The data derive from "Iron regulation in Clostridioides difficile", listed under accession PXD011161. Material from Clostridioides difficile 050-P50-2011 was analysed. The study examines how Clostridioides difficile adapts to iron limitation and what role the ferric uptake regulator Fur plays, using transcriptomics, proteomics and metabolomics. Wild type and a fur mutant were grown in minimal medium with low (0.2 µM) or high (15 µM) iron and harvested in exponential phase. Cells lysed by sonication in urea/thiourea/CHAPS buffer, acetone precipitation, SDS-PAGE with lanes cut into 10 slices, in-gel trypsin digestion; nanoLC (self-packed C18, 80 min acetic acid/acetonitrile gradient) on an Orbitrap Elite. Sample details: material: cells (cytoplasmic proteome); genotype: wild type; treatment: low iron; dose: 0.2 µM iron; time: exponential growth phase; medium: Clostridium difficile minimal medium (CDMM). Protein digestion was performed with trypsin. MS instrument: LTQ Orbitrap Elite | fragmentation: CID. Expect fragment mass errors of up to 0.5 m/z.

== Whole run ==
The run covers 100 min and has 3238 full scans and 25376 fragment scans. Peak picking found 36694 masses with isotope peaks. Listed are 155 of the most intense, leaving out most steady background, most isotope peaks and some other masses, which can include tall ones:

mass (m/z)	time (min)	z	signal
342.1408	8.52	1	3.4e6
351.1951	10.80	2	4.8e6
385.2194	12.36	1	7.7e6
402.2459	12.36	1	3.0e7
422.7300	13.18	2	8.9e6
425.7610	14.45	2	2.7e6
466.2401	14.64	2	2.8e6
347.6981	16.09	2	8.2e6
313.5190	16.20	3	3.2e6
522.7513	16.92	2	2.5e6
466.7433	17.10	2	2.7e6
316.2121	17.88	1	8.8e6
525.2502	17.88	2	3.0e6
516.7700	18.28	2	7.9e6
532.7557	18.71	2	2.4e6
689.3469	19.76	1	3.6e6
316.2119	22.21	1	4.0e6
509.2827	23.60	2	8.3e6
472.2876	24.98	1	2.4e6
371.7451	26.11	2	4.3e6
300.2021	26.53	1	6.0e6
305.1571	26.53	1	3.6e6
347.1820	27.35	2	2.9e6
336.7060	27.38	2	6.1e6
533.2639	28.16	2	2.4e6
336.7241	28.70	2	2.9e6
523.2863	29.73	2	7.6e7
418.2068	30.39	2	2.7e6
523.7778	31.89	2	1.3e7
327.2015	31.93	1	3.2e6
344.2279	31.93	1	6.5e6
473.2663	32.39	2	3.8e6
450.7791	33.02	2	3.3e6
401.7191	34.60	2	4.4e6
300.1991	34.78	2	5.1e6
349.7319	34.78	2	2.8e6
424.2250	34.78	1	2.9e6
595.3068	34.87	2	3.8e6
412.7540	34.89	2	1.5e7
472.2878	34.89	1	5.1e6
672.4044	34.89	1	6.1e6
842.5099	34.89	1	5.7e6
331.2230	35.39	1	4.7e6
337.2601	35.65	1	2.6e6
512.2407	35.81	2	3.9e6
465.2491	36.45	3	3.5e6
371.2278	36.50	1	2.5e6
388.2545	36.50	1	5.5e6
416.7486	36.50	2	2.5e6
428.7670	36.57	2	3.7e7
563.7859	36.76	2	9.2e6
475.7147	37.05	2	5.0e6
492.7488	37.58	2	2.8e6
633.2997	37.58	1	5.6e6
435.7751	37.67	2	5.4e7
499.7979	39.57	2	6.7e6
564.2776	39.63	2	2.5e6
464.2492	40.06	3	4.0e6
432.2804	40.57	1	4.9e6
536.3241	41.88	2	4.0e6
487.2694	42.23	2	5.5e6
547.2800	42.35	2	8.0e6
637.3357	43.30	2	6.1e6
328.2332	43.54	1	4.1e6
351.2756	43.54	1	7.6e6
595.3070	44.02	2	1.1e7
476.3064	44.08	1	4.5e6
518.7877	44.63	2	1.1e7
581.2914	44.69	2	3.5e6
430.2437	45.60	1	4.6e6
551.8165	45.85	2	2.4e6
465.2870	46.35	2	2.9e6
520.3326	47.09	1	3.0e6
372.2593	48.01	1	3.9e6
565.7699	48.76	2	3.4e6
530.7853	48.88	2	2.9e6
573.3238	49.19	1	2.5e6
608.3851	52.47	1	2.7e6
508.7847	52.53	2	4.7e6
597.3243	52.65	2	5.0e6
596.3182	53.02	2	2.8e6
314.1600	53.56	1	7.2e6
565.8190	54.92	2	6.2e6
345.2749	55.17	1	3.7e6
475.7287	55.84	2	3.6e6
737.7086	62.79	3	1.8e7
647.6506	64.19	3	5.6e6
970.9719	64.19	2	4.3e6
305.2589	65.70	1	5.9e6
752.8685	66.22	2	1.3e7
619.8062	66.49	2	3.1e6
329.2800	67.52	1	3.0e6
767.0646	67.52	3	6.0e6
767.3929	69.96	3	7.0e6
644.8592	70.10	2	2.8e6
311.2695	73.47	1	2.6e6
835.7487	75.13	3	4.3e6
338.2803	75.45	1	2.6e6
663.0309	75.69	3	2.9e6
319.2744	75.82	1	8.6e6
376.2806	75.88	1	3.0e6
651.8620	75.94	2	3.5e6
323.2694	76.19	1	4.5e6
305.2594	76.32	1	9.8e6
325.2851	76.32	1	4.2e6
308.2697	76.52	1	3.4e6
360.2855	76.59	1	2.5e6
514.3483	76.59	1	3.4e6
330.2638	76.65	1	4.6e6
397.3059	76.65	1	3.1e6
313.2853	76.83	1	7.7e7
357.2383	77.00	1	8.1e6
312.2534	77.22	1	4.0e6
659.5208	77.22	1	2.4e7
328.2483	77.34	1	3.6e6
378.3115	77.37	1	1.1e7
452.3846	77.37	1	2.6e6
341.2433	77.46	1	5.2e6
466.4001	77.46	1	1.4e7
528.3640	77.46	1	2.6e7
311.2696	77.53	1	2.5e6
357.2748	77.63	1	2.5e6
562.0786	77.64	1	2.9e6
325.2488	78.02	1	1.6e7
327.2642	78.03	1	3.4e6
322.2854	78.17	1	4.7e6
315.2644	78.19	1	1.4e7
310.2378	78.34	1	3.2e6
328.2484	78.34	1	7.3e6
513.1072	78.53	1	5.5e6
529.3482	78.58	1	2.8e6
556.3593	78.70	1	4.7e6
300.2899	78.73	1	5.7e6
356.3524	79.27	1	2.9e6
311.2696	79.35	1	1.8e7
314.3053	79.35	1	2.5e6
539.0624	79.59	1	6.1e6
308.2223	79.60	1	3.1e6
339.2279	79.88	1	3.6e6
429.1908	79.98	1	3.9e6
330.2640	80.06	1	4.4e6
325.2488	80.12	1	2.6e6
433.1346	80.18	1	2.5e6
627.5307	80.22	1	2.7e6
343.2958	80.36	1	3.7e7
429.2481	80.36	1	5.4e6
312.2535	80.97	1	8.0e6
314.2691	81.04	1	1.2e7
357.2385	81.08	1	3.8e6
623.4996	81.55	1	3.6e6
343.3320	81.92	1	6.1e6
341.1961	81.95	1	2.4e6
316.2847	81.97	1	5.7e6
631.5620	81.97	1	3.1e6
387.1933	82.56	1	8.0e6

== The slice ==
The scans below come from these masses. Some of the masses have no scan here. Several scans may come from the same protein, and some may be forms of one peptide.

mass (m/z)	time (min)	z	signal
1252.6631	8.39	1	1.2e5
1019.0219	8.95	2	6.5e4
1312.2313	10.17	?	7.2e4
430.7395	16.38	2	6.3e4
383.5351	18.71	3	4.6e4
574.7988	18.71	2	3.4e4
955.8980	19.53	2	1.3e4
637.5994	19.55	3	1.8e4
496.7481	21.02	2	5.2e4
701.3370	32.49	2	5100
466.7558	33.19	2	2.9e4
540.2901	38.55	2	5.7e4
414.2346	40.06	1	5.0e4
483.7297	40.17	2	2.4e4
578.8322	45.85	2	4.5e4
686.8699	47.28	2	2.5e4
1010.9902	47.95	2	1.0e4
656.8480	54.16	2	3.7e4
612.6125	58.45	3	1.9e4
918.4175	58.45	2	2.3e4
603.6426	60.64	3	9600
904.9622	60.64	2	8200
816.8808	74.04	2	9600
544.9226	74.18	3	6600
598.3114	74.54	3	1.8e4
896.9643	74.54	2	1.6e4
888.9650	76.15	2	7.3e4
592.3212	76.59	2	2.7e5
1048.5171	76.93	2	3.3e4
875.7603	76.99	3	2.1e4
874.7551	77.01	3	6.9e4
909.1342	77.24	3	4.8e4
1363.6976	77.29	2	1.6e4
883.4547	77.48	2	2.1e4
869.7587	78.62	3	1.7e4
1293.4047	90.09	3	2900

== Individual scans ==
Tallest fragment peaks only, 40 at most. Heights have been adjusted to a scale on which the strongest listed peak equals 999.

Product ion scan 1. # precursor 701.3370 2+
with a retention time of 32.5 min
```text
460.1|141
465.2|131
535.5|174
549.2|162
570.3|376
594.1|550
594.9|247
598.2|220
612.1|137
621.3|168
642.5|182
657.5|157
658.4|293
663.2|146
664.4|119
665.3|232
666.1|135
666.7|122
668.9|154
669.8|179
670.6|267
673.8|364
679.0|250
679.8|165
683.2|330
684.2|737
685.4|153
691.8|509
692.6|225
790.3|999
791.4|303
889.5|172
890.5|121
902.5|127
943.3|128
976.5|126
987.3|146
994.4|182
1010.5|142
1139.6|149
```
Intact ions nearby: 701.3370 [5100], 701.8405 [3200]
Interpretation: YVYSVGGNQEASK
Probability correct: 0.90
Other possibilities: none close
Protein: ABC transporter permease (KRQ00_003266, A0A9P3WVU8)
Fragment matches: 570.3 is y11^2+ | 594.1 is b5-18 | 594.9 is b5-18 isotope | 612.1 is b5 | 790.3 is y8 | 791.4 is y8 isotope | 889.5 is y9 | 890.5 is y9 isotope | 976.5 is y10 | 1139.6 is y11

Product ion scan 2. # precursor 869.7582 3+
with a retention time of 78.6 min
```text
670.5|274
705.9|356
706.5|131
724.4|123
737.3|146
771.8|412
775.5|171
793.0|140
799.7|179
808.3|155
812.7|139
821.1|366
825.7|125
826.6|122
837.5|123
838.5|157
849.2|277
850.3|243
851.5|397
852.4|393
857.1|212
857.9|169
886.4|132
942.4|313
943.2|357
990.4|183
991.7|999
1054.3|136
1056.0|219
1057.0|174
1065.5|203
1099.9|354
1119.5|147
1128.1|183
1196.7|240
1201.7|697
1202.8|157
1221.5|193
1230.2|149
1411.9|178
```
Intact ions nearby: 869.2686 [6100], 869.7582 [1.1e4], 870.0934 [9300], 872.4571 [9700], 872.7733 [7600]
Interpretation: LVVNGEDEEVALAAMVELVESGFGE isolated at M+1
Probability correct: 0.60
Other possibilities: none of these [0.40]
Protein: HPr family phosphocarrier protein (ptsH, A0A031WE44), if the peptide is right
Fragment matches: 670.5 is b13^2+ | 705.9 is b14^2+ | 724.4 is y7 | 771.8 is b15^2+ | 821.1 is b16^2+ | 837.5 is y8 | 838.5 is b8-18 | 942.4 is b18^2+ | 991.7 is b19^2+ | 1056.0 is b20^2+ | 1065.5 is y10 | 1099.9 is b21^2+ | 1128.1 is b22^2+ | 1196.7 is y11 | 1201.7 is b23^2+ | 1230.2 is b24^2+

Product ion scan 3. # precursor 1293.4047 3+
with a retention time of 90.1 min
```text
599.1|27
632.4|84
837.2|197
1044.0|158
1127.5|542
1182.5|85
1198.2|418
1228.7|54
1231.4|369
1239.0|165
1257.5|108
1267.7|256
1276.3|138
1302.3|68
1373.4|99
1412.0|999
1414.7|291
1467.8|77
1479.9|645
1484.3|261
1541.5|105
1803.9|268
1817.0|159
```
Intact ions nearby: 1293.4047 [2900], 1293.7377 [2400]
Interpretation: none found

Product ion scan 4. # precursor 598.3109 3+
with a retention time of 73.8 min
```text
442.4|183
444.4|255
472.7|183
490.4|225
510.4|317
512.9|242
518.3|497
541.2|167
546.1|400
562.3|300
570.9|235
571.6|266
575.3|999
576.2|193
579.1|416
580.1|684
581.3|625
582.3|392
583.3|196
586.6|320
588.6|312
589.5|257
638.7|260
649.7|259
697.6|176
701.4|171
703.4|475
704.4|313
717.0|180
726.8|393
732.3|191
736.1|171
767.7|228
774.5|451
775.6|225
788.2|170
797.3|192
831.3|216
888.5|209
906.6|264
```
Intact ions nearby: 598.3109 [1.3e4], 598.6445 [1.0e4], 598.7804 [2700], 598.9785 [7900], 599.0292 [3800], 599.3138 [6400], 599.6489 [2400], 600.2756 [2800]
Interpretation: SIMGIM[+15.9949]SLGLAQGEELK
Probability correct: 0.50
Other possibilities: SIM[+15.9949]GIMSLGLAQGEELK [0.50]
Protein: HPr family phosphocarrier protein (ptsH, A0A031WE44)
Fragment matches for the first candidate: 444.4 is y8^2+ | 510.4 is b10^2+ | 518.3 is y4 | 546.1 is b11^2+ | 575.3 is y5 | 576.2 is y5 isotope | 638.7 is b13^2+ | 703.4 is y6 | 767.7 is b15^2+ | 774.5 is y7 | 775.6 is y7 isotope | 797.3 is y15^2+ | 888.5 is b9-18 | 906.6 is b9

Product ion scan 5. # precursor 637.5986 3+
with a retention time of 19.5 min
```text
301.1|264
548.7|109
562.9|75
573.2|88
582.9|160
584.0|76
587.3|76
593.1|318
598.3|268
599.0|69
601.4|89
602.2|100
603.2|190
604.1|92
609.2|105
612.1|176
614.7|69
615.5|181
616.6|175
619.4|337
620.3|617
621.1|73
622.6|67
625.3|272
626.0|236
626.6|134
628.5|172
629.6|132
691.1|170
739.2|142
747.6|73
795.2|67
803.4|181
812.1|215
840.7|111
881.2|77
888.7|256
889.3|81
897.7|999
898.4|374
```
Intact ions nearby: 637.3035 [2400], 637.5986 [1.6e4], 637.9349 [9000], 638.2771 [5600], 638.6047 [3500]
Interpretation: TGTDENTDSKDSENQGNV
Probability correct: 0.90
Other possibilities: none close
Protein: Cell shape-determining protein (SAMEA1402399_01051, A0AB74Q9I9)
Fragment matches: 582.9 is b11^2+ | 626.6 is b12^2+ | 691.1 is b13^2+ or a7 | 812.1 is b15^2+ | 840.7 is b16^2+ | 897.7 is b17^2+

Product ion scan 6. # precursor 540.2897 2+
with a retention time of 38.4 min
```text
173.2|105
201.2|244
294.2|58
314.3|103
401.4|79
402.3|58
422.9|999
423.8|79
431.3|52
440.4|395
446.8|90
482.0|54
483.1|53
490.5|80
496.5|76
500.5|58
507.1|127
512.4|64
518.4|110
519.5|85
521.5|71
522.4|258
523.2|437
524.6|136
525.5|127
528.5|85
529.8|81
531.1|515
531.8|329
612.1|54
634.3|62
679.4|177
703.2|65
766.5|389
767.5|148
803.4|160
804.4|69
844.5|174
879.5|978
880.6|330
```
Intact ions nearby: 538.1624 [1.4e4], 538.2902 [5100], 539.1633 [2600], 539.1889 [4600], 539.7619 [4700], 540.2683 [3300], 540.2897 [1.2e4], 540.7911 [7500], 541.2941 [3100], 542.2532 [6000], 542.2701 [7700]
Interpretation: TVLSGQEAFK
Probability correct: 0.90
Other possibilities: none close
Protein: Alanine--tRNA ligase (alaS, Q18BE7)
Fragment matches: 173.2 is a2 | 201.2 is b2 | 294.2 is y2 | 314.3 is b3 | 401.4 is b4 | 431.3 is y8-18^2+ | 440.4 is y8^2+ | 531.1 is precursor-18^2+ | 679.4 is y6 | 766.5 is y7 | 767.5 is y7 isotope | 879.5 is y8 | 880.6 is y8 isotope

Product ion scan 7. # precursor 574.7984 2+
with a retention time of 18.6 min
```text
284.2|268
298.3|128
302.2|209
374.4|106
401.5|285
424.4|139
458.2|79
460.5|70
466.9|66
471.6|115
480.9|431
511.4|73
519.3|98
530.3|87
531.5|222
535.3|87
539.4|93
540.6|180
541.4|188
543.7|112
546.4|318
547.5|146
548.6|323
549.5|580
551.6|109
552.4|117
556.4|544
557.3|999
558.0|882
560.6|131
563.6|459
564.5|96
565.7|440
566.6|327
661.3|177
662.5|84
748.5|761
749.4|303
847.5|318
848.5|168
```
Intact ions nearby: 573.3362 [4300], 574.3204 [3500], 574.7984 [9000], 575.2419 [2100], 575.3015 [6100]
Interpretation: STLVSDGDAKR
Probability correct: 0.99
Other possibilities: none close
Protein: Large ribosomal subunit protein bL35 (rpmI, Q189N0)
Fragment matches: 284.2 is b3-18 | 302.2 is b3 | 374.4 is y3 | 401.5 is b4 | 424.4 is y8^2+ | 460.5 is a5 | 480.9 is y9^2+ | 531.5 is y10^2+ | 546.4 is y5 | 547.5 is y5 isotope | 565.7 is precursor-18^2+ | 661.3 is y6 | 748.5 is y7 | 749.4 is y7 isotope | 847.5 is y8 | 848.5 is y8 isotope

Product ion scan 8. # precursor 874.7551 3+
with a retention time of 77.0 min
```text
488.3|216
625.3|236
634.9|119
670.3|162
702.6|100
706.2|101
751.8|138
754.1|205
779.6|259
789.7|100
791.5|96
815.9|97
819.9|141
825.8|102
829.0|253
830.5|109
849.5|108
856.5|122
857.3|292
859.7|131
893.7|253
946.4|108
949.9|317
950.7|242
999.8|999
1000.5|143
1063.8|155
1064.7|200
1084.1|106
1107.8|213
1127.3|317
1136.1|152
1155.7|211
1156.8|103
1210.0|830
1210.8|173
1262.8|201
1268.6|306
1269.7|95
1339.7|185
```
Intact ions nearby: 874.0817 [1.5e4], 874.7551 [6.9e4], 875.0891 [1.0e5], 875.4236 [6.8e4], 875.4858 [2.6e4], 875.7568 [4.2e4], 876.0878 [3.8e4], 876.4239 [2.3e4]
Interpretation: LVVNGEDEEVALAAM[+15.9949]VELVESGFGE
Probability correct: 0.90
Other possibilities: none close
Protein: HPr family phosphocarrier protein (ptsH, A0A031WE44)
Fragment matches: 625.3 is y6 | 634.9 is b12^2+ | 670.3 is b13^2+ | 706.2 is b14^2+ | 779.6 is b15^2+ | 829.0 is b16^2+ | 856.5 is b8 | 893.7 is b17^2+ | 949.9 is b18^2+ | 999.8 is b19^2+ | 1107.8 is b21^2+ | 1127.3 is b22-18^2+ | 1136.1 is b22^2+ | 1155.7 is b11 | 1156.8 is b11 isotope | 1210.0 is b23^2+ | 1268.6 is b12 | 1269.7 is b12 isotope | 1339.7 is b13

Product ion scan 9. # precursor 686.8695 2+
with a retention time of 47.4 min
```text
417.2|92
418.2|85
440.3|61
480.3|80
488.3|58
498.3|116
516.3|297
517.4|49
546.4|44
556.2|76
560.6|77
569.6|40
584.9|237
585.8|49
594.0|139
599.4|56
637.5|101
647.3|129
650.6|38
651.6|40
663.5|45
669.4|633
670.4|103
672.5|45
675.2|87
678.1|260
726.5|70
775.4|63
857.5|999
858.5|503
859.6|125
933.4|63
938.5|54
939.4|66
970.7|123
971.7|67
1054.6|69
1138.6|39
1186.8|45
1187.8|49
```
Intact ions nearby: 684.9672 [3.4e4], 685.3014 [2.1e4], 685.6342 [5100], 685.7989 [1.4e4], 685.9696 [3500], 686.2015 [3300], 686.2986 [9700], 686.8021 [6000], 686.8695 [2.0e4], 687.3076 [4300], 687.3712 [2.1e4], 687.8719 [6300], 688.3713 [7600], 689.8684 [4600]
Interpretation: VSSELPLTQVGDK
Probability correct: 0.99
Other possibilities: none close
Protein: Cell shape-determining protein (SAMEA1402399_01051, A0AB74Q9I9)
Fragment matches: 418.2 is y4 | 488.3 is a5 | 498.3 is b5-18 | 516.3 is b5 | 517.4 is b5 isotope | 546.4 is y5 | 584.9 is y11-18^2+ | 594.0 is y11^2+ | 637.5 is y12^2+ | 647.3 is y6 | 678.1 is precursor-18^2+ | 726.5 is b7 | 857.5 is y8 | 858.5 is y8 isotope | 938.5 is b9-17 | 970.7 is y9 | 971.7 is y9 isotope | 1054.6 is b10

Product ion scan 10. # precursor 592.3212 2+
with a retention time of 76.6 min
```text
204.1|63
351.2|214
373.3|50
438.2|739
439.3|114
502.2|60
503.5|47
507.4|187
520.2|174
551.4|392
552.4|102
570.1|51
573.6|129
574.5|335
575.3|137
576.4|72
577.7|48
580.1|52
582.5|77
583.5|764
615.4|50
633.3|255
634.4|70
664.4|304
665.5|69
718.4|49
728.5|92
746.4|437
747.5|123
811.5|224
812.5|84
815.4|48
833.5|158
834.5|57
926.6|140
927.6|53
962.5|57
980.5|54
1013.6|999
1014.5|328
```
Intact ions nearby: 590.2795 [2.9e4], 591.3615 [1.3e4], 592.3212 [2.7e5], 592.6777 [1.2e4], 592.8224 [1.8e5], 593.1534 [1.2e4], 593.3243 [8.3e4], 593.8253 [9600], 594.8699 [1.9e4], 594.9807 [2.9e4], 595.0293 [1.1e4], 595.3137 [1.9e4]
Interpretation: GISDFLLSFGK
Probability correct: 0.99
Other possibilities: none close
Protein: Cytosol non-specific dipeptidase (pepD, A0AAX3H1M4)
Fragment matches: 204.1 is y2 | 351.2 is y3 | 373.3 is b4 | 438.2 is y4 | 439.3 is y4 isotope | 502.2 is b5-18 | 507.4 is y9^2+ | 520.2 is b5 | 551.4 is y5 | 552.4 is y5 isotope | 583.5 is precursor-18^2+ | 615.4 is b6-18 | 633.3 is b6 | 634.4 is b6 isotope | 664.4 is y6 | 665.5 is y6 isotope | 718.4 is a7 | 728.5 is b7-18 | 746.4 is b7 | 747.5 is b7 isotope | 811.5 is y7 | 812.5 is y7 isotope | 815.4 is b8-18 | 833.5 is b8 | 834.5 is b8 isotope | 926.6 is y8 | 927.6 is y8 isotope | 962.5 is b9-18 | 980.5 is b9 | 1013.6 is y9 | 1014.5 is y9 isotope

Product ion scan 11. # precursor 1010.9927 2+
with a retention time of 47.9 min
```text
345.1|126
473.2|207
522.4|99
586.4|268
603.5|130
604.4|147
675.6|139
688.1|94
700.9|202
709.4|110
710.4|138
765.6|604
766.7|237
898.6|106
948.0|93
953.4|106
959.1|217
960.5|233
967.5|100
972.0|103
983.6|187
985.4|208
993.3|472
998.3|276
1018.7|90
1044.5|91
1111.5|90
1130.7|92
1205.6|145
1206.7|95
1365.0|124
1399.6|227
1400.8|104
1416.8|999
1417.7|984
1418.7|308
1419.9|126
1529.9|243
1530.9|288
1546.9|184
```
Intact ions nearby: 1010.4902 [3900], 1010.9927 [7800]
Interpretation: EM[+15.9949]TILPNTSGATNAEEAVR isolated at M+1
Probability correct: 0.85
Other possibilities: none of these [0.15]
Protein: Thiazole synthase (thiG, Q186R1)
Fragment matches: 345.1 is y3 | 473.2 is b4-18 | 586.4 is b5-18 or y5-17 | 603.5 is y5 | 604.4 is b5 | 765.6 is y15^2+ | 898.6 is b8-18 | 960.5 is y9 | 1205.6 is y12 | 1206.7 is y12 isotope | 1399.6 is b14-18 or y14-17 | 1416.8 is y14 | 1529.9 is y15 | 1530.9 is y15 isotope | 1546.9 is b15

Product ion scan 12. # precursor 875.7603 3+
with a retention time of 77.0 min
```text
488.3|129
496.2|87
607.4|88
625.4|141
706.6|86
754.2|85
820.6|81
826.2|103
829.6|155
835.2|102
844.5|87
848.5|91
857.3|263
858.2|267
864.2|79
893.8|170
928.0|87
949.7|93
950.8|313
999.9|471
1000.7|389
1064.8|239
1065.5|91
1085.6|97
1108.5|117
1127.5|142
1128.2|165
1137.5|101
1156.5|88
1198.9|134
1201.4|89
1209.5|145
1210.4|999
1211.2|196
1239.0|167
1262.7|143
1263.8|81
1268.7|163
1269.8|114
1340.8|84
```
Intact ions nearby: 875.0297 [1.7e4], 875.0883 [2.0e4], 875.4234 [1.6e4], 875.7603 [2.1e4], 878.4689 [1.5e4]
Interpretation: LVVN[+0.9840]GEDEEVALAAM[+15.9949]VELVESGFGE isolated at M+2
Probability correct: 0.90
Other possibilities: none close
Protein: HPr family phosphocarrier protein (ptsH, A0A031WE44)
Fragment matches: 496.2 is y5 | 625.4 is y6 | 706.6 is b14^2+ | 820.6 is b16-18^2+ | 829.6 is b16^2+ | 857.3 is b8 | 950.8 is b18^2+ | 999.9 is b19^2+ | 1064.8 is b20^2+ | 1085.6 is b10 | 1108.5 is b21^2+ | 1156.5 is b11 | 1201.4 is b23-18^2+ | 1210.4 is b23^2+ | 1239.0 is b24^2+ | 1340.8 is b13

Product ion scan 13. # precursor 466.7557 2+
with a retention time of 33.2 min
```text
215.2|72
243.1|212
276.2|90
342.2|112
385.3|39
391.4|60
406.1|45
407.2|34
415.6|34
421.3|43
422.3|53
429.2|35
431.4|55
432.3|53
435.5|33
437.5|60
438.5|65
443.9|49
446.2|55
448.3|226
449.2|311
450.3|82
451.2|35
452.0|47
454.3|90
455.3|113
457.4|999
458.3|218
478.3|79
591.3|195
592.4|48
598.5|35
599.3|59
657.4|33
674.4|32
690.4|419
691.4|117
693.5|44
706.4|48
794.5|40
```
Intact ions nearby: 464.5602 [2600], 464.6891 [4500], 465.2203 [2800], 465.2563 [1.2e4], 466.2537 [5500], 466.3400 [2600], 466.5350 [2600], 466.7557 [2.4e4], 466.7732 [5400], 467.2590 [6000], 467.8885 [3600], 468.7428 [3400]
Interpretation: IEVISDTR
Probability correct: 0.99
Other possibilities: none close
Protein: Thiazole synthase (thiG, Q186R1)
Fragment matches: 215.2 is a2 | 243.1 is b2 | 276.2 is y2 | 342.2 is b3 | 455.3 is b4 | 457.4 is precursor-18^2+ | 478.3 is y4 | 591.3 is y5 | 592.4 is y5 isotope | 657.4 is b6 | 690.4 is y6 | 691.4 is y6 isotope

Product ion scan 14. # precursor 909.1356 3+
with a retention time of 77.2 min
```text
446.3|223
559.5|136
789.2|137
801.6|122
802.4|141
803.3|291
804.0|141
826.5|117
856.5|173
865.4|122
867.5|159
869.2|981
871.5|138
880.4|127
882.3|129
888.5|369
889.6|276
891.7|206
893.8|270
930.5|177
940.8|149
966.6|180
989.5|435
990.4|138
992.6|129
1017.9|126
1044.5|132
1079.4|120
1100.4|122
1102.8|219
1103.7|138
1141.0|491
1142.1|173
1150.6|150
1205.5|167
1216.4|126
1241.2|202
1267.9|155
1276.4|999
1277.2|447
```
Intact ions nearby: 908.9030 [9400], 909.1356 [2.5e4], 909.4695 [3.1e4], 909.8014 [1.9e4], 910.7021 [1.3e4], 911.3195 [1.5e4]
Interpretation: VTYGEFGLVALEASWITSNQIEAAR
Probability correct: 0.90
Other possibilities: none close
Protein: Large ribosomal subunit protein uL16 (rplP, Q18CG4)
Fragment matches: 446.3 is y4 | 559.5 is y5 | 801.6 is y7 | 867.5 is b8 | 869.2 is b16^2+ | 871.5 is y8-17 or y16-18^2+ | 880.4 is y16^2+ | 888.5 is y8 | 966.6 is b9 | 989.5 is y9 | 990.4 is y9 isotope | 1102.8 is y10 | 1103.7 is y10 isotope | 1141.0 is b21^2+ | 1150.6 is b11 | 1205.5 is b22^2+ | 1276.4 is b24^2+

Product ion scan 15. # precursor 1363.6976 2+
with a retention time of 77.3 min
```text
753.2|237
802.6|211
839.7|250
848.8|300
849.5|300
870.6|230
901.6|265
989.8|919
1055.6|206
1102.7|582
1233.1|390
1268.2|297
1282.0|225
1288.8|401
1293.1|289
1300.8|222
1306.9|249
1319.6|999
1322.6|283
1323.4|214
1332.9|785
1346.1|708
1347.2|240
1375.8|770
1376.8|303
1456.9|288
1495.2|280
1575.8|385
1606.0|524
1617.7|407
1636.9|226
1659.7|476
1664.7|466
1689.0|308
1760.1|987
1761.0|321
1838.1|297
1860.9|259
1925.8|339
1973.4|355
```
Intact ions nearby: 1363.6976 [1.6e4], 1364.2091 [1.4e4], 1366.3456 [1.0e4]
Interpretation: VTYGEFGLVALEASWITSNQIEAAR isolated at M+1
Probability correct: 0.90
Other possibilities: none close
Protein: Large ribosomal subunit protein uL16 (rplP, Q18CG4)
Fragment matches: 839.7 is a8 | 849.5 is b8-18 | 870.6 is y8-18 | 989.8 is y9 | 1102.7 is y10 | 1288.8 is y11 | 1375.8 is y12 | 1376.8 is y12 isotope | 1575.8 is y14 | 1606.0 is b15-18 | 1689.0 is y15 | 1760.1 is y16 | 1761.0 is y16 isotope | 1838.1 is b17

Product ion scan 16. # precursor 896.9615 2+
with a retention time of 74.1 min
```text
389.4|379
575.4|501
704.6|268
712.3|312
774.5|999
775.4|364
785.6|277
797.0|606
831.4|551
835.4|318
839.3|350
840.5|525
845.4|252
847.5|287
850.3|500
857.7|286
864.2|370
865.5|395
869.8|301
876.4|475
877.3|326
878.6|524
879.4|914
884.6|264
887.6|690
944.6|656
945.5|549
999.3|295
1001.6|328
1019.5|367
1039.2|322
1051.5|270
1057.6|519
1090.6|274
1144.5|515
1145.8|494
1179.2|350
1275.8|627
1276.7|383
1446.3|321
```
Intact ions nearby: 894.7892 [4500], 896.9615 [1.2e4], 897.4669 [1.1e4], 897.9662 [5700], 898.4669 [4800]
Interpretation: SIM[+15.9949]GIMSLGLAQGEELK
Probability correct: 0.90
Other possibilities: SIMGIM[+15.9949]SLGLAQGEELK [0.10]
Protein: HPr family phosphocarrier protein (ptsH, A0A031WE44)
Fragment matches for the first candidate: 389.4 is y3 | 575.4 is y5 | 774.5 is y7 | 775.4 is y7 isotope | 797.0 is y15^2+ | 887.6 is y8 | 944.6 is y9 | 1001.6 is b10-18 | 1019.5 is b10 | 1057.6 is y10 | 1090.6 is b11 | 1144.5 is y11 | 1275.8 is y12 | 1276.7 is y12 isotope

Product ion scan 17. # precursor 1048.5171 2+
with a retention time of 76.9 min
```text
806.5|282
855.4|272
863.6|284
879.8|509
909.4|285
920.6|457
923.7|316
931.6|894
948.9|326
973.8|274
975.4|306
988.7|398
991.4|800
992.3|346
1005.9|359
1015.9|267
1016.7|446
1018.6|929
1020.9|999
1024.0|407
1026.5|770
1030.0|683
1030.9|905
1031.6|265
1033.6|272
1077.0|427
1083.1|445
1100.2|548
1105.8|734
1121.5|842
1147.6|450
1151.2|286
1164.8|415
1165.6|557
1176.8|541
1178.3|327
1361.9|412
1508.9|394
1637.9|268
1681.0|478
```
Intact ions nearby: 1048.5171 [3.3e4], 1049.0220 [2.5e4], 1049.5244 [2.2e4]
Interpretation: TGNVSEFANASSPLTGFLGNL
Probability correct: 0.90
Other possibilities: none close
Protein: Thiazole synthase (thiG, Q186R1)
Fragment matches: 806.5 is b8 | 920.6 is b9 | 931.6 is y9 | 1018.6 is y10 | 1105.8 is y11 | 1165.6 is b12 | 1176.8 is y12 | 1361.9 is y14 | 1508.9 is y15 | 1637.9 is y16 | 1681.0 is b17

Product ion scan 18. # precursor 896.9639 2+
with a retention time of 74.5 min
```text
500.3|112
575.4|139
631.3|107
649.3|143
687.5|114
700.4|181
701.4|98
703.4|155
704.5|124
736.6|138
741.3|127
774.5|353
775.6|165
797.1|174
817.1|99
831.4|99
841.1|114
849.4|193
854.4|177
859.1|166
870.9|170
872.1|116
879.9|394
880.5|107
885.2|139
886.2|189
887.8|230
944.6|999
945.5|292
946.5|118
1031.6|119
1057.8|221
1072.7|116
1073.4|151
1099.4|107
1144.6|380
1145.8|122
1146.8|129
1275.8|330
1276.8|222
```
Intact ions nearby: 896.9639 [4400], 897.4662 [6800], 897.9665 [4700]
The same precursor as scan 16 and at about the same time. Recurring here: that scan's y5, y7, y9, y10, y11, y12 and y15^2+.
Interpretation: SIM[+15.9949]GIMSLGLAQGEELK
Probability correct: 0.90
Other possibilities: SIMGIM[+15.9949]SLGLAQGEELK [0.10]
Protein: HPr family phosphocarrier protein (ptsH, A0A031WE44)
Fragment matches for the first candidate: 500.3 is b5-18 or y4-18 | 575.4 is y5 | 631.3 is b6-18 | 649.3 is b6 | 703.4 is y6 | 736.6 is b7 | 774.5 is y7 | 775.6 is y7 isotope | 797.1 is y15^2+ | 831.4 is b8-18 | 849.4 is b8 | 944.6 is y9 | 945.5 is y9 isotope | 1057.8 is y10 | 1072.7 is b11-18 | 1144.6 is y11 | 1145.8 is y11 isotope | 1275.8 is y12 | 1276.8 is y12 isotope

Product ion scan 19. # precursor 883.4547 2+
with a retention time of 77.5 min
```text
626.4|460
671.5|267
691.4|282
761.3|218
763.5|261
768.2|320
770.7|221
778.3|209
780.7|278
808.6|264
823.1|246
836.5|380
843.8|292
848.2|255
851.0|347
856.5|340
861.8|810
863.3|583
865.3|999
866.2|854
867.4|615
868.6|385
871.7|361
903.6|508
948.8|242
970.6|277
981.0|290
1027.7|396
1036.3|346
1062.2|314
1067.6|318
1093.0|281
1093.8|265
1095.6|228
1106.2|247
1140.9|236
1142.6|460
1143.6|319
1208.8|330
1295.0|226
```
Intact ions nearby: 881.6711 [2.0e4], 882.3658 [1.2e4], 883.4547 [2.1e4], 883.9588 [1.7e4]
Interpretation: [-17.0265]-QETVNALDQIITYFK
Probability correct: 0.90
Other possibilities: none close
Protein: Polysaccharide deacetylase (pdaA_6, A0AB74R4C1)
Fragment matches: 626.4 is b6 | 671.5 is y5 | 763.5 is y13^2+ | 1027.7 is y8 | 1095.6 is b10 | 1140.9 is y9 | 1208.8 is b11

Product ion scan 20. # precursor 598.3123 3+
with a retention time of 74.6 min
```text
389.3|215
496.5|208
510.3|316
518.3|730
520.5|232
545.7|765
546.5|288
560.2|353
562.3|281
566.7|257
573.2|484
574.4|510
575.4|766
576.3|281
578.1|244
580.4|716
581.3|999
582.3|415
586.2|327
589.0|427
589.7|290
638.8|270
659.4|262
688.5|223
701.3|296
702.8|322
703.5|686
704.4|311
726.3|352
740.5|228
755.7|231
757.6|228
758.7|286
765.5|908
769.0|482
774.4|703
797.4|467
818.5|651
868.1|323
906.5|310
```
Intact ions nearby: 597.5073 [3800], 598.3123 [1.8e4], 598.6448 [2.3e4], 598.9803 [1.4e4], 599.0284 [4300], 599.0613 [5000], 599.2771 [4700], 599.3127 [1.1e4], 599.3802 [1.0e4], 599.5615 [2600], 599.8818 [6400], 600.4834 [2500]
Same neutral mass as scan 18, in a different charge state and at about the same time. The peaks in common include scan 18's y5, y6, y7 and y15^2+.
Interpretation: SIM[+15.9949]GIMSLGLAQGEELK
Probability correct: 0.55
Other possibilities: SIMGIM[+15.9949]SLGLAQGEELK [0.45]
Protein: HPr family phosphocarrier protein (ptsH, A0A031WE44)
Fragment matches for the first candidate: 389.3 is y3 | 510.3 is b10^2+ | 518.3 is y4 or b5 | 520.5 is y10-18^2+ | 545.7 is b11^2+ | 573.2 is y11^2+ | 575.4 is y5 | 576.3 is y5 isotope | 638.8 is y12^2+ or b13^2+ | 702.8 is b14^2+ | 703.5 is y6 | 704.4 is y6 isotope | 774.4 is y7 | 797.4 is y15^2+ | 906.5 is b9

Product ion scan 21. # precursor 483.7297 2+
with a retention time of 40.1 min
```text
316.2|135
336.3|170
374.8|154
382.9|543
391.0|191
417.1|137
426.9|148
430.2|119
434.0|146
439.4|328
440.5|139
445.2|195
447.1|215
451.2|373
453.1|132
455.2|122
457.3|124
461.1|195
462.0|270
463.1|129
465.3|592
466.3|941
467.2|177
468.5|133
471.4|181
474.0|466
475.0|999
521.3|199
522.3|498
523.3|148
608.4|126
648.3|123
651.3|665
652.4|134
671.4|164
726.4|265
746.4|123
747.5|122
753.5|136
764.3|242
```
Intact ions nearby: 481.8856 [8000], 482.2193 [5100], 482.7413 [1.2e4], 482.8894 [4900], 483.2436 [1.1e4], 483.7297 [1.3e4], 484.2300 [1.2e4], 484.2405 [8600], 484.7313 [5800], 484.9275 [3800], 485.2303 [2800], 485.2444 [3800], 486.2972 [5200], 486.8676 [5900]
Interpretation: SDIEAFER
Probability correct: 0.99
Other possibilities: none close
Protein: Cation transport protein, Trk family (ktrB, A0AAX3H450)
Fragment matches: 316.2 is b3 | 382.9 is y6^2+ | 445.2 is b4 | 451.2 is y3 | 475.0 is precursor-18^2+ | 522.3 is y4 | 523.3 is y4 isotope | 651.3 is y5 | 652.4 is y5 isotope | 746.4 is y6-18 | 764.3 is y6

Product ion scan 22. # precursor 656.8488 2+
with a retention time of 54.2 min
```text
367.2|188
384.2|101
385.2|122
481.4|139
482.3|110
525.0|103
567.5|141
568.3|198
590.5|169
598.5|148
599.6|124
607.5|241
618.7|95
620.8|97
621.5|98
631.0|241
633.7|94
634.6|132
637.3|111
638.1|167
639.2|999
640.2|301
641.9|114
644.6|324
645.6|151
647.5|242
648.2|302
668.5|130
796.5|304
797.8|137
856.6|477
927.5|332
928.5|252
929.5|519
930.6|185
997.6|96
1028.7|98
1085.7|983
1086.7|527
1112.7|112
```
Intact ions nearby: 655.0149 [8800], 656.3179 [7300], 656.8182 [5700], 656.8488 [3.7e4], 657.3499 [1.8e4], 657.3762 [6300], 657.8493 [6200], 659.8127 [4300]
Interpretation: VQGVNFTSIYGK
Probability correct: 0.99
Other possibilities: none close
Protein: Predicted phosphoadenosine phosphosulfate sulfotransferase (SAMEA1710456_02457, A0AAX3H194)
Fragment matches: 367.2 is y3 or b4-17 | 384.2 is b4 | 481.4 is b5-17 | 567.5 is y5 | 607.5 is y11^2+ | 648.2 is precursor-18^2+ | 668.5 is y6 | 929.5 is y8 | 930.6 is y8 isotope | 1028.7 is y9 | 1085.7 is y10 | 1086.7 is y10 isotope

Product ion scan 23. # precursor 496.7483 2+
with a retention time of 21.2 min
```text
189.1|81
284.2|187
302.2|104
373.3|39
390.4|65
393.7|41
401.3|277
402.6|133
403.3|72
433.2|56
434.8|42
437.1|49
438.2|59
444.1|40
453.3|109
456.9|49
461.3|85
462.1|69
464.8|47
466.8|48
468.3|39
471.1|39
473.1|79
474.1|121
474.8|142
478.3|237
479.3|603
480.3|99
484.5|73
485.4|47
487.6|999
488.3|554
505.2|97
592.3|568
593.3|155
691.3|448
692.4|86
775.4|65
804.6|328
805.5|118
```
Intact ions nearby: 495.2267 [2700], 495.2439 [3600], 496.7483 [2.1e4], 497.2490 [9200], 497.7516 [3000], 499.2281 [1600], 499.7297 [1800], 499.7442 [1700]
Relative to scan 7, this peptide measures about 156.10 Da lighter. Recurring here: that scan's b3 and b4. Moved by the same mass, divided by the ion's charge: that scan's y6 to 505.2 (y5 here), y7 to 592.3 (y6 here), y8 to 691.3 (y7 here), y9^2+ to 402.6 (y8^2+ here), y10^2+ to 453.3 (y9^2+ here).
Interpretation: STLVSDGDAK
Probability correct: 0.99
Other possibilities: none close
Protein: Large ribosomal subunit protein bL35 (rpmI, Q189N0)
Fragment matches: 189.1 is b2 | 284.2 is b3-18 | 302.2 is b3 | 401.3 is b4 | 402.6 is y8^2+ | 453.3 is y9^2+ | 487.6 is precursor-18^2+ | 505.2 is y5 | 592.3 is y6 | 593.3 is y6 isotope | 691.3 is y7 | 692.4 is y7 isotope | 775.4 is b8 | 804.6 is y8 | 805.5 is y8 isotope

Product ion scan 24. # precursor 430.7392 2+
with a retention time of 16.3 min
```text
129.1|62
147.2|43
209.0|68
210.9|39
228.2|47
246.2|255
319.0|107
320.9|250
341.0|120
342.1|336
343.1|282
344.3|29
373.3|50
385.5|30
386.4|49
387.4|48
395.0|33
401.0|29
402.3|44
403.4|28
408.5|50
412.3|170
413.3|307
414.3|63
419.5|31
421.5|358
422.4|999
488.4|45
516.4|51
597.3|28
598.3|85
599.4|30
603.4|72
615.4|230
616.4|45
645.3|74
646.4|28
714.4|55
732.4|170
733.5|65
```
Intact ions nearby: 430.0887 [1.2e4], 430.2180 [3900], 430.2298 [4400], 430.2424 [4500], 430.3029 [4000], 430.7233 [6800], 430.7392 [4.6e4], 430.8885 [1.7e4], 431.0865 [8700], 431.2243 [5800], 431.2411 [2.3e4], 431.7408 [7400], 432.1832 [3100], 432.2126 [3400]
Interpretation: KEDLEVK
Probability correct: 0.98
Other possibilities: none close
Protein: Large ribosomal subunit protein uL16 (rplP, Q18CG4)
Fragment matches: 129.1 is y1-18 | 147.2 is y1 | 228.2 is y2-18 | 246.2 is y2 | 373.3 is b3 | 421.5 is precursor-18^2+ | 488.4 is y4 | 597.3 is b5-18 | 598.3 is b5-17 | 599.4 is b5-17 isotope | 603.4 is y5 | 615.4 is b5 | 616.4 is b5 isotope | 732.4 is y6 | 733.5 is y6 isotope

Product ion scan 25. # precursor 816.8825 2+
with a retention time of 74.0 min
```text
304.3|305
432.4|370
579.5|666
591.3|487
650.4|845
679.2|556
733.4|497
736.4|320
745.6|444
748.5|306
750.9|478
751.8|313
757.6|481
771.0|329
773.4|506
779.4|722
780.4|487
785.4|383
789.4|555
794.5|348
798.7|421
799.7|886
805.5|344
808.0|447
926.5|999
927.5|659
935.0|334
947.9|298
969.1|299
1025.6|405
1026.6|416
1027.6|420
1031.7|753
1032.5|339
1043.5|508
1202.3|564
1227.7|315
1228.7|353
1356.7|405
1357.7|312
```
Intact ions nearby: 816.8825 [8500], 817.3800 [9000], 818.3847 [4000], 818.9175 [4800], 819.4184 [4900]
Interpretation: YLESDVFEAFQER
Probability correct: 0.99
Other possibilities: none close
Protein: Predicted phosphoadenosine phosphosulfate sulfotransferase (SAMEA1710456_02457, A0AAX3H194)
Fragment matches: 304.3 is y2 | 432.4 is y3 | 579.5 is y4 | 650.4 is y5 | 779.4 is y6 | 808.0 is precursor-18^2+ | 926.5 is y7 | 927.5 is y7 isotope | 1025.6 is y8 | 1227.7 is y10 | 1356.7 is y11 | 1357.7 is y11 isotope

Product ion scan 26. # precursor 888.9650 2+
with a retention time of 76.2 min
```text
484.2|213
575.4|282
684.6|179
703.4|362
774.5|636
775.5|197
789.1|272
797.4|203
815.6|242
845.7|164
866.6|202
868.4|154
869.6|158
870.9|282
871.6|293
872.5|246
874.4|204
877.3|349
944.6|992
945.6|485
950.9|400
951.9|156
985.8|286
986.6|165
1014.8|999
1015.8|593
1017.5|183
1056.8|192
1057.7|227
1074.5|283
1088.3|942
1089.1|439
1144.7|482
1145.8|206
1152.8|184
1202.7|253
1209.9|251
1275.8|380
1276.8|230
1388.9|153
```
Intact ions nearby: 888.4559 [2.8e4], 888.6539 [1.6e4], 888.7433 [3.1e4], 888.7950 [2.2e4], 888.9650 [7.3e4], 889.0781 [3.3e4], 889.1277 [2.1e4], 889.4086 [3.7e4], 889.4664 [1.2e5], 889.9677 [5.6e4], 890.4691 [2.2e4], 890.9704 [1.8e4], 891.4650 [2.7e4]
Against scan 16, the neutral mass is about 15.99 Da lighter. Recurring here: scan 16's y5, y7, y9, y10, y11 and y12. Shifted by that mass, divided by the ion's charge: scan 16's y15^2+ to 789.1.
Interpretation: SIMGIMSLGLAQGEELK
Probability correct: 0.99
Other possibilities: none close
Protein: HPr family phosphocarrier protein (ptsH, A0A031WE44)
Fragment matches: 484.2 is b5-18 | 575.4 is y5 | 703.4 is y6 | 774.5 is y7 | 775.5 is y7 isotope | 789.1 is y15^2+ | 815.6 is b8-18 | 845.7 is y16^2+ | 869.6 is y8-18 | 944.6 is y9 | 945.6 is y9 isotope | 1057.7 is y10 | 1144.7 is y11 | 1145.8 is y11 isotope | 1202.7 is b12 | 1275.8 is y12 | 1276.8 is y12 isotope | 1388.9 is y13

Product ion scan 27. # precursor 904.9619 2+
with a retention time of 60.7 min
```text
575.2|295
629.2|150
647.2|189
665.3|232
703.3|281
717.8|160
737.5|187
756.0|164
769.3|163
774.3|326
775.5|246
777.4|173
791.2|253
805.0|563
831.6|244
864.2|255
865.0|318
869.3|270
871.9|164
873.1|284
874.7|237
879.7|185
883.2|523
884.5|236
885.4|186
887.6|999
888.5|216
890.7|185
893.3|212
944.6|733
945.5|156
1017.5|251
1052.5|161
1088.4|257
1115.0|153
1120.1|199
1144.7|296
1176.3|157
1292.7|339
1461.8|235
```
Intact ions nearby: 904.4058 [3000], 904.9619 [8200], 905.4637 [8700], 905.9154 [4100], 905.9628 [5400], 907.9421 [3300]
Relative to scan 18, the neutral mass is about 16.00 Da heavier. The peaks in common include scan 18's y5, y6, y7, y9 and y11. Moved by the same mass, divided by the ion's charge: scan 18's b6 to 665.3, y15^2+ to 805.0.
Interpretation: SIM[+15.9949]GIM[+15.9949]SLGLAQGEELK
Probability correct: 0.99
Other possibilities: none close
Protein: HPr family phosphocarrier protein (ptsH, A0A031WE44)
Fragment matches: 575.2 is y5 | 647.2 is b6-18 | 665.3 is b6 | 703.3 is y6 | 774.3 is y7 | 805.0 is y15^2+ | 887.6 is y8 | 888.5 is y8 isotope | 944.6 is y9 | 945.5 is y9 isotope | 1017.5 is b10-18 | 1088.4 is b11-18 | 1144.7 is y11 | 1461.8 is y14

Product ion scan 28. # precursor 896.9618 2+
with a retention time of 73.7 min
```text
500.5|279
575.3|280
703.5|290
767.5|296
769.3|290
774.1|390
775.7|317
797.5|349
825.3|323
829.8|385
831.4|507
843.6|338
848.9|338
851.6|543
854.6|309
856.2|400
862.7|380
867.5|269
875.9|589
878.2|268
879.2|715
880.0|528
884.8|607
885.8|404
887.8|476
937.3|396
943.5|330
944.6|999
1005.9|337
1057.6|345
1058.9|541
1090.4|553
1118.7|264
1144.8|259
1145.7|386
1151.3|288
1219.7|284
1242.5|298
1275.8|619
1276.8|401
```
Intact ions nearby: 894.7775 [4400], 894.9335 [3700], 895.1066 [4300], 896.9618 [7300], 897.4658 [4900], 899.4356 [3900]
Same precursor as scan 16 and at about the same time. Recurring here: scan 16's y5, y9, y10, y11 and y12.
Interpretation: SIM[+15.9949]GIMSLGLAQGEELK
Probability correct: 0.80
Other possibilities: SIMGIM[+15.9949]SLGLAQGEELK [0.15]
Protein: HPr family phosphocarrier protein (ptsH, A0A031WE44)
Fragment matches for the first candidate: 500.5 is b5-18 or y4-18 | 575.3 is y5 | 703.5 is y6 | 944.6 is y9 | 1057.6 is y10 | 1144.8 is y11 | 1275.8 is y12 | 1276.8 is y12 isotope

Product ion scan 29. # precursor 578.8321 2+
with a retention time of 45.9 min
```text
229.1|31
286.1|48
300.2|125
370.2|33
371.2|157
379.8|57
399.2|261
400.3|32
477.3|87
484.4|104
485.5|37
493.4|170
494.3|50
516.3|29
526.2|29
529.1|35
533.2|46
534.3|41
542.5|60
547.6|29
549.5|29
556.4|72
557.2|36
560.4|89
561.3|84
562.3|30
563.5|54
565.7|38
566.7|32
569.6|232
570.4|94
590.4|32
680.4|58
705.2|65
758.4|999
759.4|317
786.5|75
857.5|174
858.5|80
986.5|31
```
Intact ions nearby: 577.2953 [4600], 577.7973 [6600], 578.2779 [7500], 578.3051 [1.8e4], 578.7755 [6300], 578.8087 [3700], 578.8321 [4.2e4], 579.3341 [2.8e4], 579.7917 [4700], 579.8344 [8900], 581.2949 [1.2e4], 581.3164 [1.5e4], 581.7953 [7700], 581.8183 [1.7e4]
Interpretation: LGEVPAIGSVSK
Probability correct: 0.90
Other possibilities: none close
Protein: Cell shape-determining protein (SAMEA1402399_01051, A0AB74Q9I9)
Fragment matches: 300.2 is b3 | 371.2 is a4 | 379.8 is y8^2+ | 399.2 is b4 | 400.3 is b4 isotope | 477.3 is y5 | 590.4 is y6 | 680.4 is b7 | 758.4 is y8 | 759.4 is y8 isotope | 857.5 is y9 | 858.5 is y9 isotope | 986.5 is y10

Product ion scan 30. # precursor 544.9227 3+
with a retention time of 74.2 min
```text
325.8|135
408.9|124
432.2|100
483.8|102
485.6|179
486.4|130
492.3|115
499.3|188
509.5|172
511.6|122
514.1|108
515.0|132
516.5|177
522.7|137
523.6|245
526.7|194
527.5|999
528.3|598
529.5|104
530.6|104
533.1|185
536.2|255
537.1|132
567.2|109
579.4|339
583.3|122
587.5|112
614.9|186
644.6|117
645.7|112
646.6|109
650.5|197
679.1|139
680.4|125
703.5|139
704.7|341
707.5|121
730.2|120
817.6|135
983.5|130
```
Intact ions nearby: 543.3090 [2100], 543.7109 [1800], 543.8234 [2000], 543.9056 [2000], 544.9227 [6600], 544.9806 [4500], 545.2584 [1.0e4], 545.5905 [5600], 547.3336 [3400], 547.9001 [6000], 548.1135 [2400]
Same neutral mass as scan 25, in a different charge state and at about the same time. Recurring here: that scan's y3, y4 and y5.
Interpretation: YLESDVFEAFQER
Probability correct: 0.90
Other possibilities: none close
Protein: Predicted phosphoadenosine phosphosulfate sulfotransferase (SAMEA1710456_02457, A0AAX3H194)
Fragment matches: 325.8 is y5^2+ | 432.2 is y3 | 492.3 is b8^2+ | 527.5 is b9^2+ | 579.4 is y4 | 650.5 is y5 | 679.1 is y11^2+ | 707.5 is b6 | 730.2 is b12^2+ | 983.5 is b8

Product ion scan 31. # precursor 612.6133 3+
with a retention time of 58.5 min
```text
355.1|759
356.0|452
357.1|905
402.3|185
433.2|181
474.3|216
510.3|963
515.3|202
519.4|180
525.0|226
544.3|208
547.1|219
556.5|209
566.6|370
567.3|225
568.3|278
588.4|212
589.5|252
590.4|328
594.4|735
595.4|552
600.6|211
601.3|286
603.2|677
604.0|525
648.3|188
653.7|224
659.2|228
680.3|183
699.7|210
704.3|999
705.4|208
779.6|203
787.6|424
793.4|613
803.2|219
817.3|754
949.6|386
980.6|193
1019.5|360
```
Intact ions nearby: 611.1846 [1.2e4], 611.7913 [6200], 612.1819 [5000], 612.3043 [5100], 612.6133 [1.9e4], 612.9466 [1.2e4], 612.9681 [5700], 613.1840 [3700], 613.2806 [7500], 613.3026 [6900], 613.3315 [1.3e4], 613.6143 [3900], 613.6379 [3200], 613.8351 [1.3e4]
Interpretation: NM[+15.9949]ASIDWNALNADAEGK
Probability correct: 0.90
Other possibilities: none close
Protein: Polysaccharide deacetylase (pdaA_6, A0AB74R4C1)
Fragment matches: 402.3 is b4-18 | 510.3 is b9^2+ | 515.3 is b5-18 | 519.4 is y5 | 566.6 is b10^2+ | 590.4 is y6 | 648.3 is b6 | 659.2 is b12^2+ | 704.3 is y7 | 705.4 is y7 isotope | 817.3 is y8 or b15^2+ | 1019.5 is b9

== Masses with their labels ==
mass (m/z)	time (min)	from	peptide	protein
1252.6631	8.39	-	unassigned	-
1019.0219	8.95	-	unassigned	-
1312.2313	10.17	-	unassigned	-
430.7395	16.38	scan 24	KEDLEVK	rplP
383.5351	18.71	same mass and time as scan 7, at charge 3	STLVSDGDAKR	rpmI
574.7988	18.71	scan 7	STLVSDGDAKR	rpmI
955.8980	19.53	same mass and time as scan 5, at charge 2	TGTDENTDSKDSENQGNV	Cell shape-determining protein (A0AB74Q9I9)
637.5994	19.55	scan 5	TGTDENTDSKDSENQGNV	Cell shape-determining protein (A0AB74Q9I9)
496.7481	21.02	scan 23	STLVSDGDAK	rpmI
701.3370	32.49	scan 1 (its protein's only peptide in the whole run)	YVYSVGGNQEASK	ABC transporter permease (A0A9P3WVU8) (rests on one peptide)
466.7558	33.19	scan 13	IEVISDTR	thiG
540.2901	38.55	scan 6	TVLSGQEAFK	alaS
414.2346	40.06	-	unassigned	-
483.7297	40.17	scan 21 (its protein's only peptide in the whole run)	SDIEAFER	ktrB (rests on one peptide)
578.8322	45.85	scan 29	LGEVPAIGSVSK	Cell shape-determining protein (A0AB74Q9I9)
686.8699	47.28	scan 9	VSSELPLTQVGDK	Cell shape-determining protein (A0AB74Q9I9)
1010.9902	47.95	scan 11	EM[+15.9949]TILPNTSGATNAEEAVR isolated at M+1	thiG
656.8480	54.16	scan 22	VQGVNFTSIYGK	Predicted phosphoadenosine phosphosulfate sulfotransferase (A0AAX3H194)
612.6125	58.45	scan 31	NM[+15.9949]ASIDWNALNADAEGK	Polysaccharide deacetylase (A0AB74R4C1)
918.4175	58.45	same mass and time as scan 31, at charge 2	NM[+15.9949]ASIDWNALNADAEGK	Polysaccharide deacetylase (A0AB74R4C1)
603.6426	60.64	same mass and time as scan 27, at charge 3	SIM[+15.9949]GIM[+15.9949]SLGLAQGEELK	ptsH
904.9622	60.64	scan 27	SIM[+15.9949]GIM[+15.9949]SLGLAQGEELK	ptsH
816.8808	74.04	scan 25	YLESDVFEAFQER	Predicted phosphoadenosine phosphosulfate sulfotransferase (A0AAX3H194)
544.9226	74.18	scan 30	YLESDVFEAFQER	Predicted phosphoadenosine phosphosulfate sulfotransferase (A0AAX3H194)
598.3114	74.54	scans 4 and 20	SIM[+15.9949]GIMSLGLAQGEELK (site uncertain)	ptsH
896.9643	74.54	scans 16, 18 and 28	SIM[+15.9949]GIMSLGLAQGEELK (site uncertain)	ptsH
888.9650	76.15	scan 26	SIMGIMSLGLAQGEELK	ptsH
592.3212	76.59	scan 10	GISDFLLSFGK	pepD
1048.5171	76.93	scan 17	TGNVSEFANASSPLTGFLGNL	thiG
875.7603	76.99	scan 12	LVVN[+0.9840]GEDEEVALAAM[+15.9949]VELVESGFGE isolated at M+2	ptsH
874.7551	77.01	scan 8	LVVNGEDEEVALAAM[+15.9949]VELVESGFGE	ptsH
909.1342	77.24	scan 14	VTYGEFGLVALEASWITSNQIEAAR	rplP
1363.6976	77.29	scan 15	VTYGEFGLVALEASWITSNQIEAAR isolated at M+1	rplP
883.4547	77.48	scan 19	[-17.0265]-QETVNALDQIITYFK	Polysaccharide deacetylase (A0AB74R4C1)
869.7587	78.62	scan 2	LVVNGEDEEVALAAMVELVESGFGE isolated at M+1 (uncertain)	ptsH, if the peptide is right
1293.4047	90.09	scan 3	unassigned	-

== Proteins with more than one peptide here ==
- Scans 4, 8, 12, 16, 18, 20, 26, 27 and 28: 2 peptides of HPr family phosphocarrier protein (ptsH, A0A031WE44). These scans cover residues 45-86 of its 86 residues. Scan 2 may belong here too.
- Scans 5, 9 and 29: 3 peptides of Cell shape-determining protein (SAMEA1402399_01051, A0AB74Q9I9). These scans cover residues 132-143, 502-514 and 549-566 of its 566 residues.
- Scans 7 and 23: 2 peptides of Large ribosomal subunit protein bL35 (rpmI, Q189N0). These scans cover residues 47-57 of its 64 residues.
- Scans 11, 13 and 17: 3 peptides of Thiazole synthase (thiG, Q186R1). These scans cover residues 63-81, 97-104 and 236-256 of its 256 residues.
- Scans 14, 15 and 24: 2 peptides of Large ribosomal subunit protein uL16 (rplP, Q18CG4). These scans cover residues 27-51 and 134-140 of its 143 residues.
- Scans 19 and 31: 2 peptides of Polysaccharide deacetylase (pdaA_6, A0AB74R4C1). These scans cover residues 221-237 and 269-283 of its 293 residues.
- Scans 22, 25 and 30: 2 peptides of Predicted phosphoadenosine phosphosulfate sulfotransferase (SAMEA1710456_02457, A0AAX3H194). These scans cover residues 5-17 and 279-290 of its 437 residues.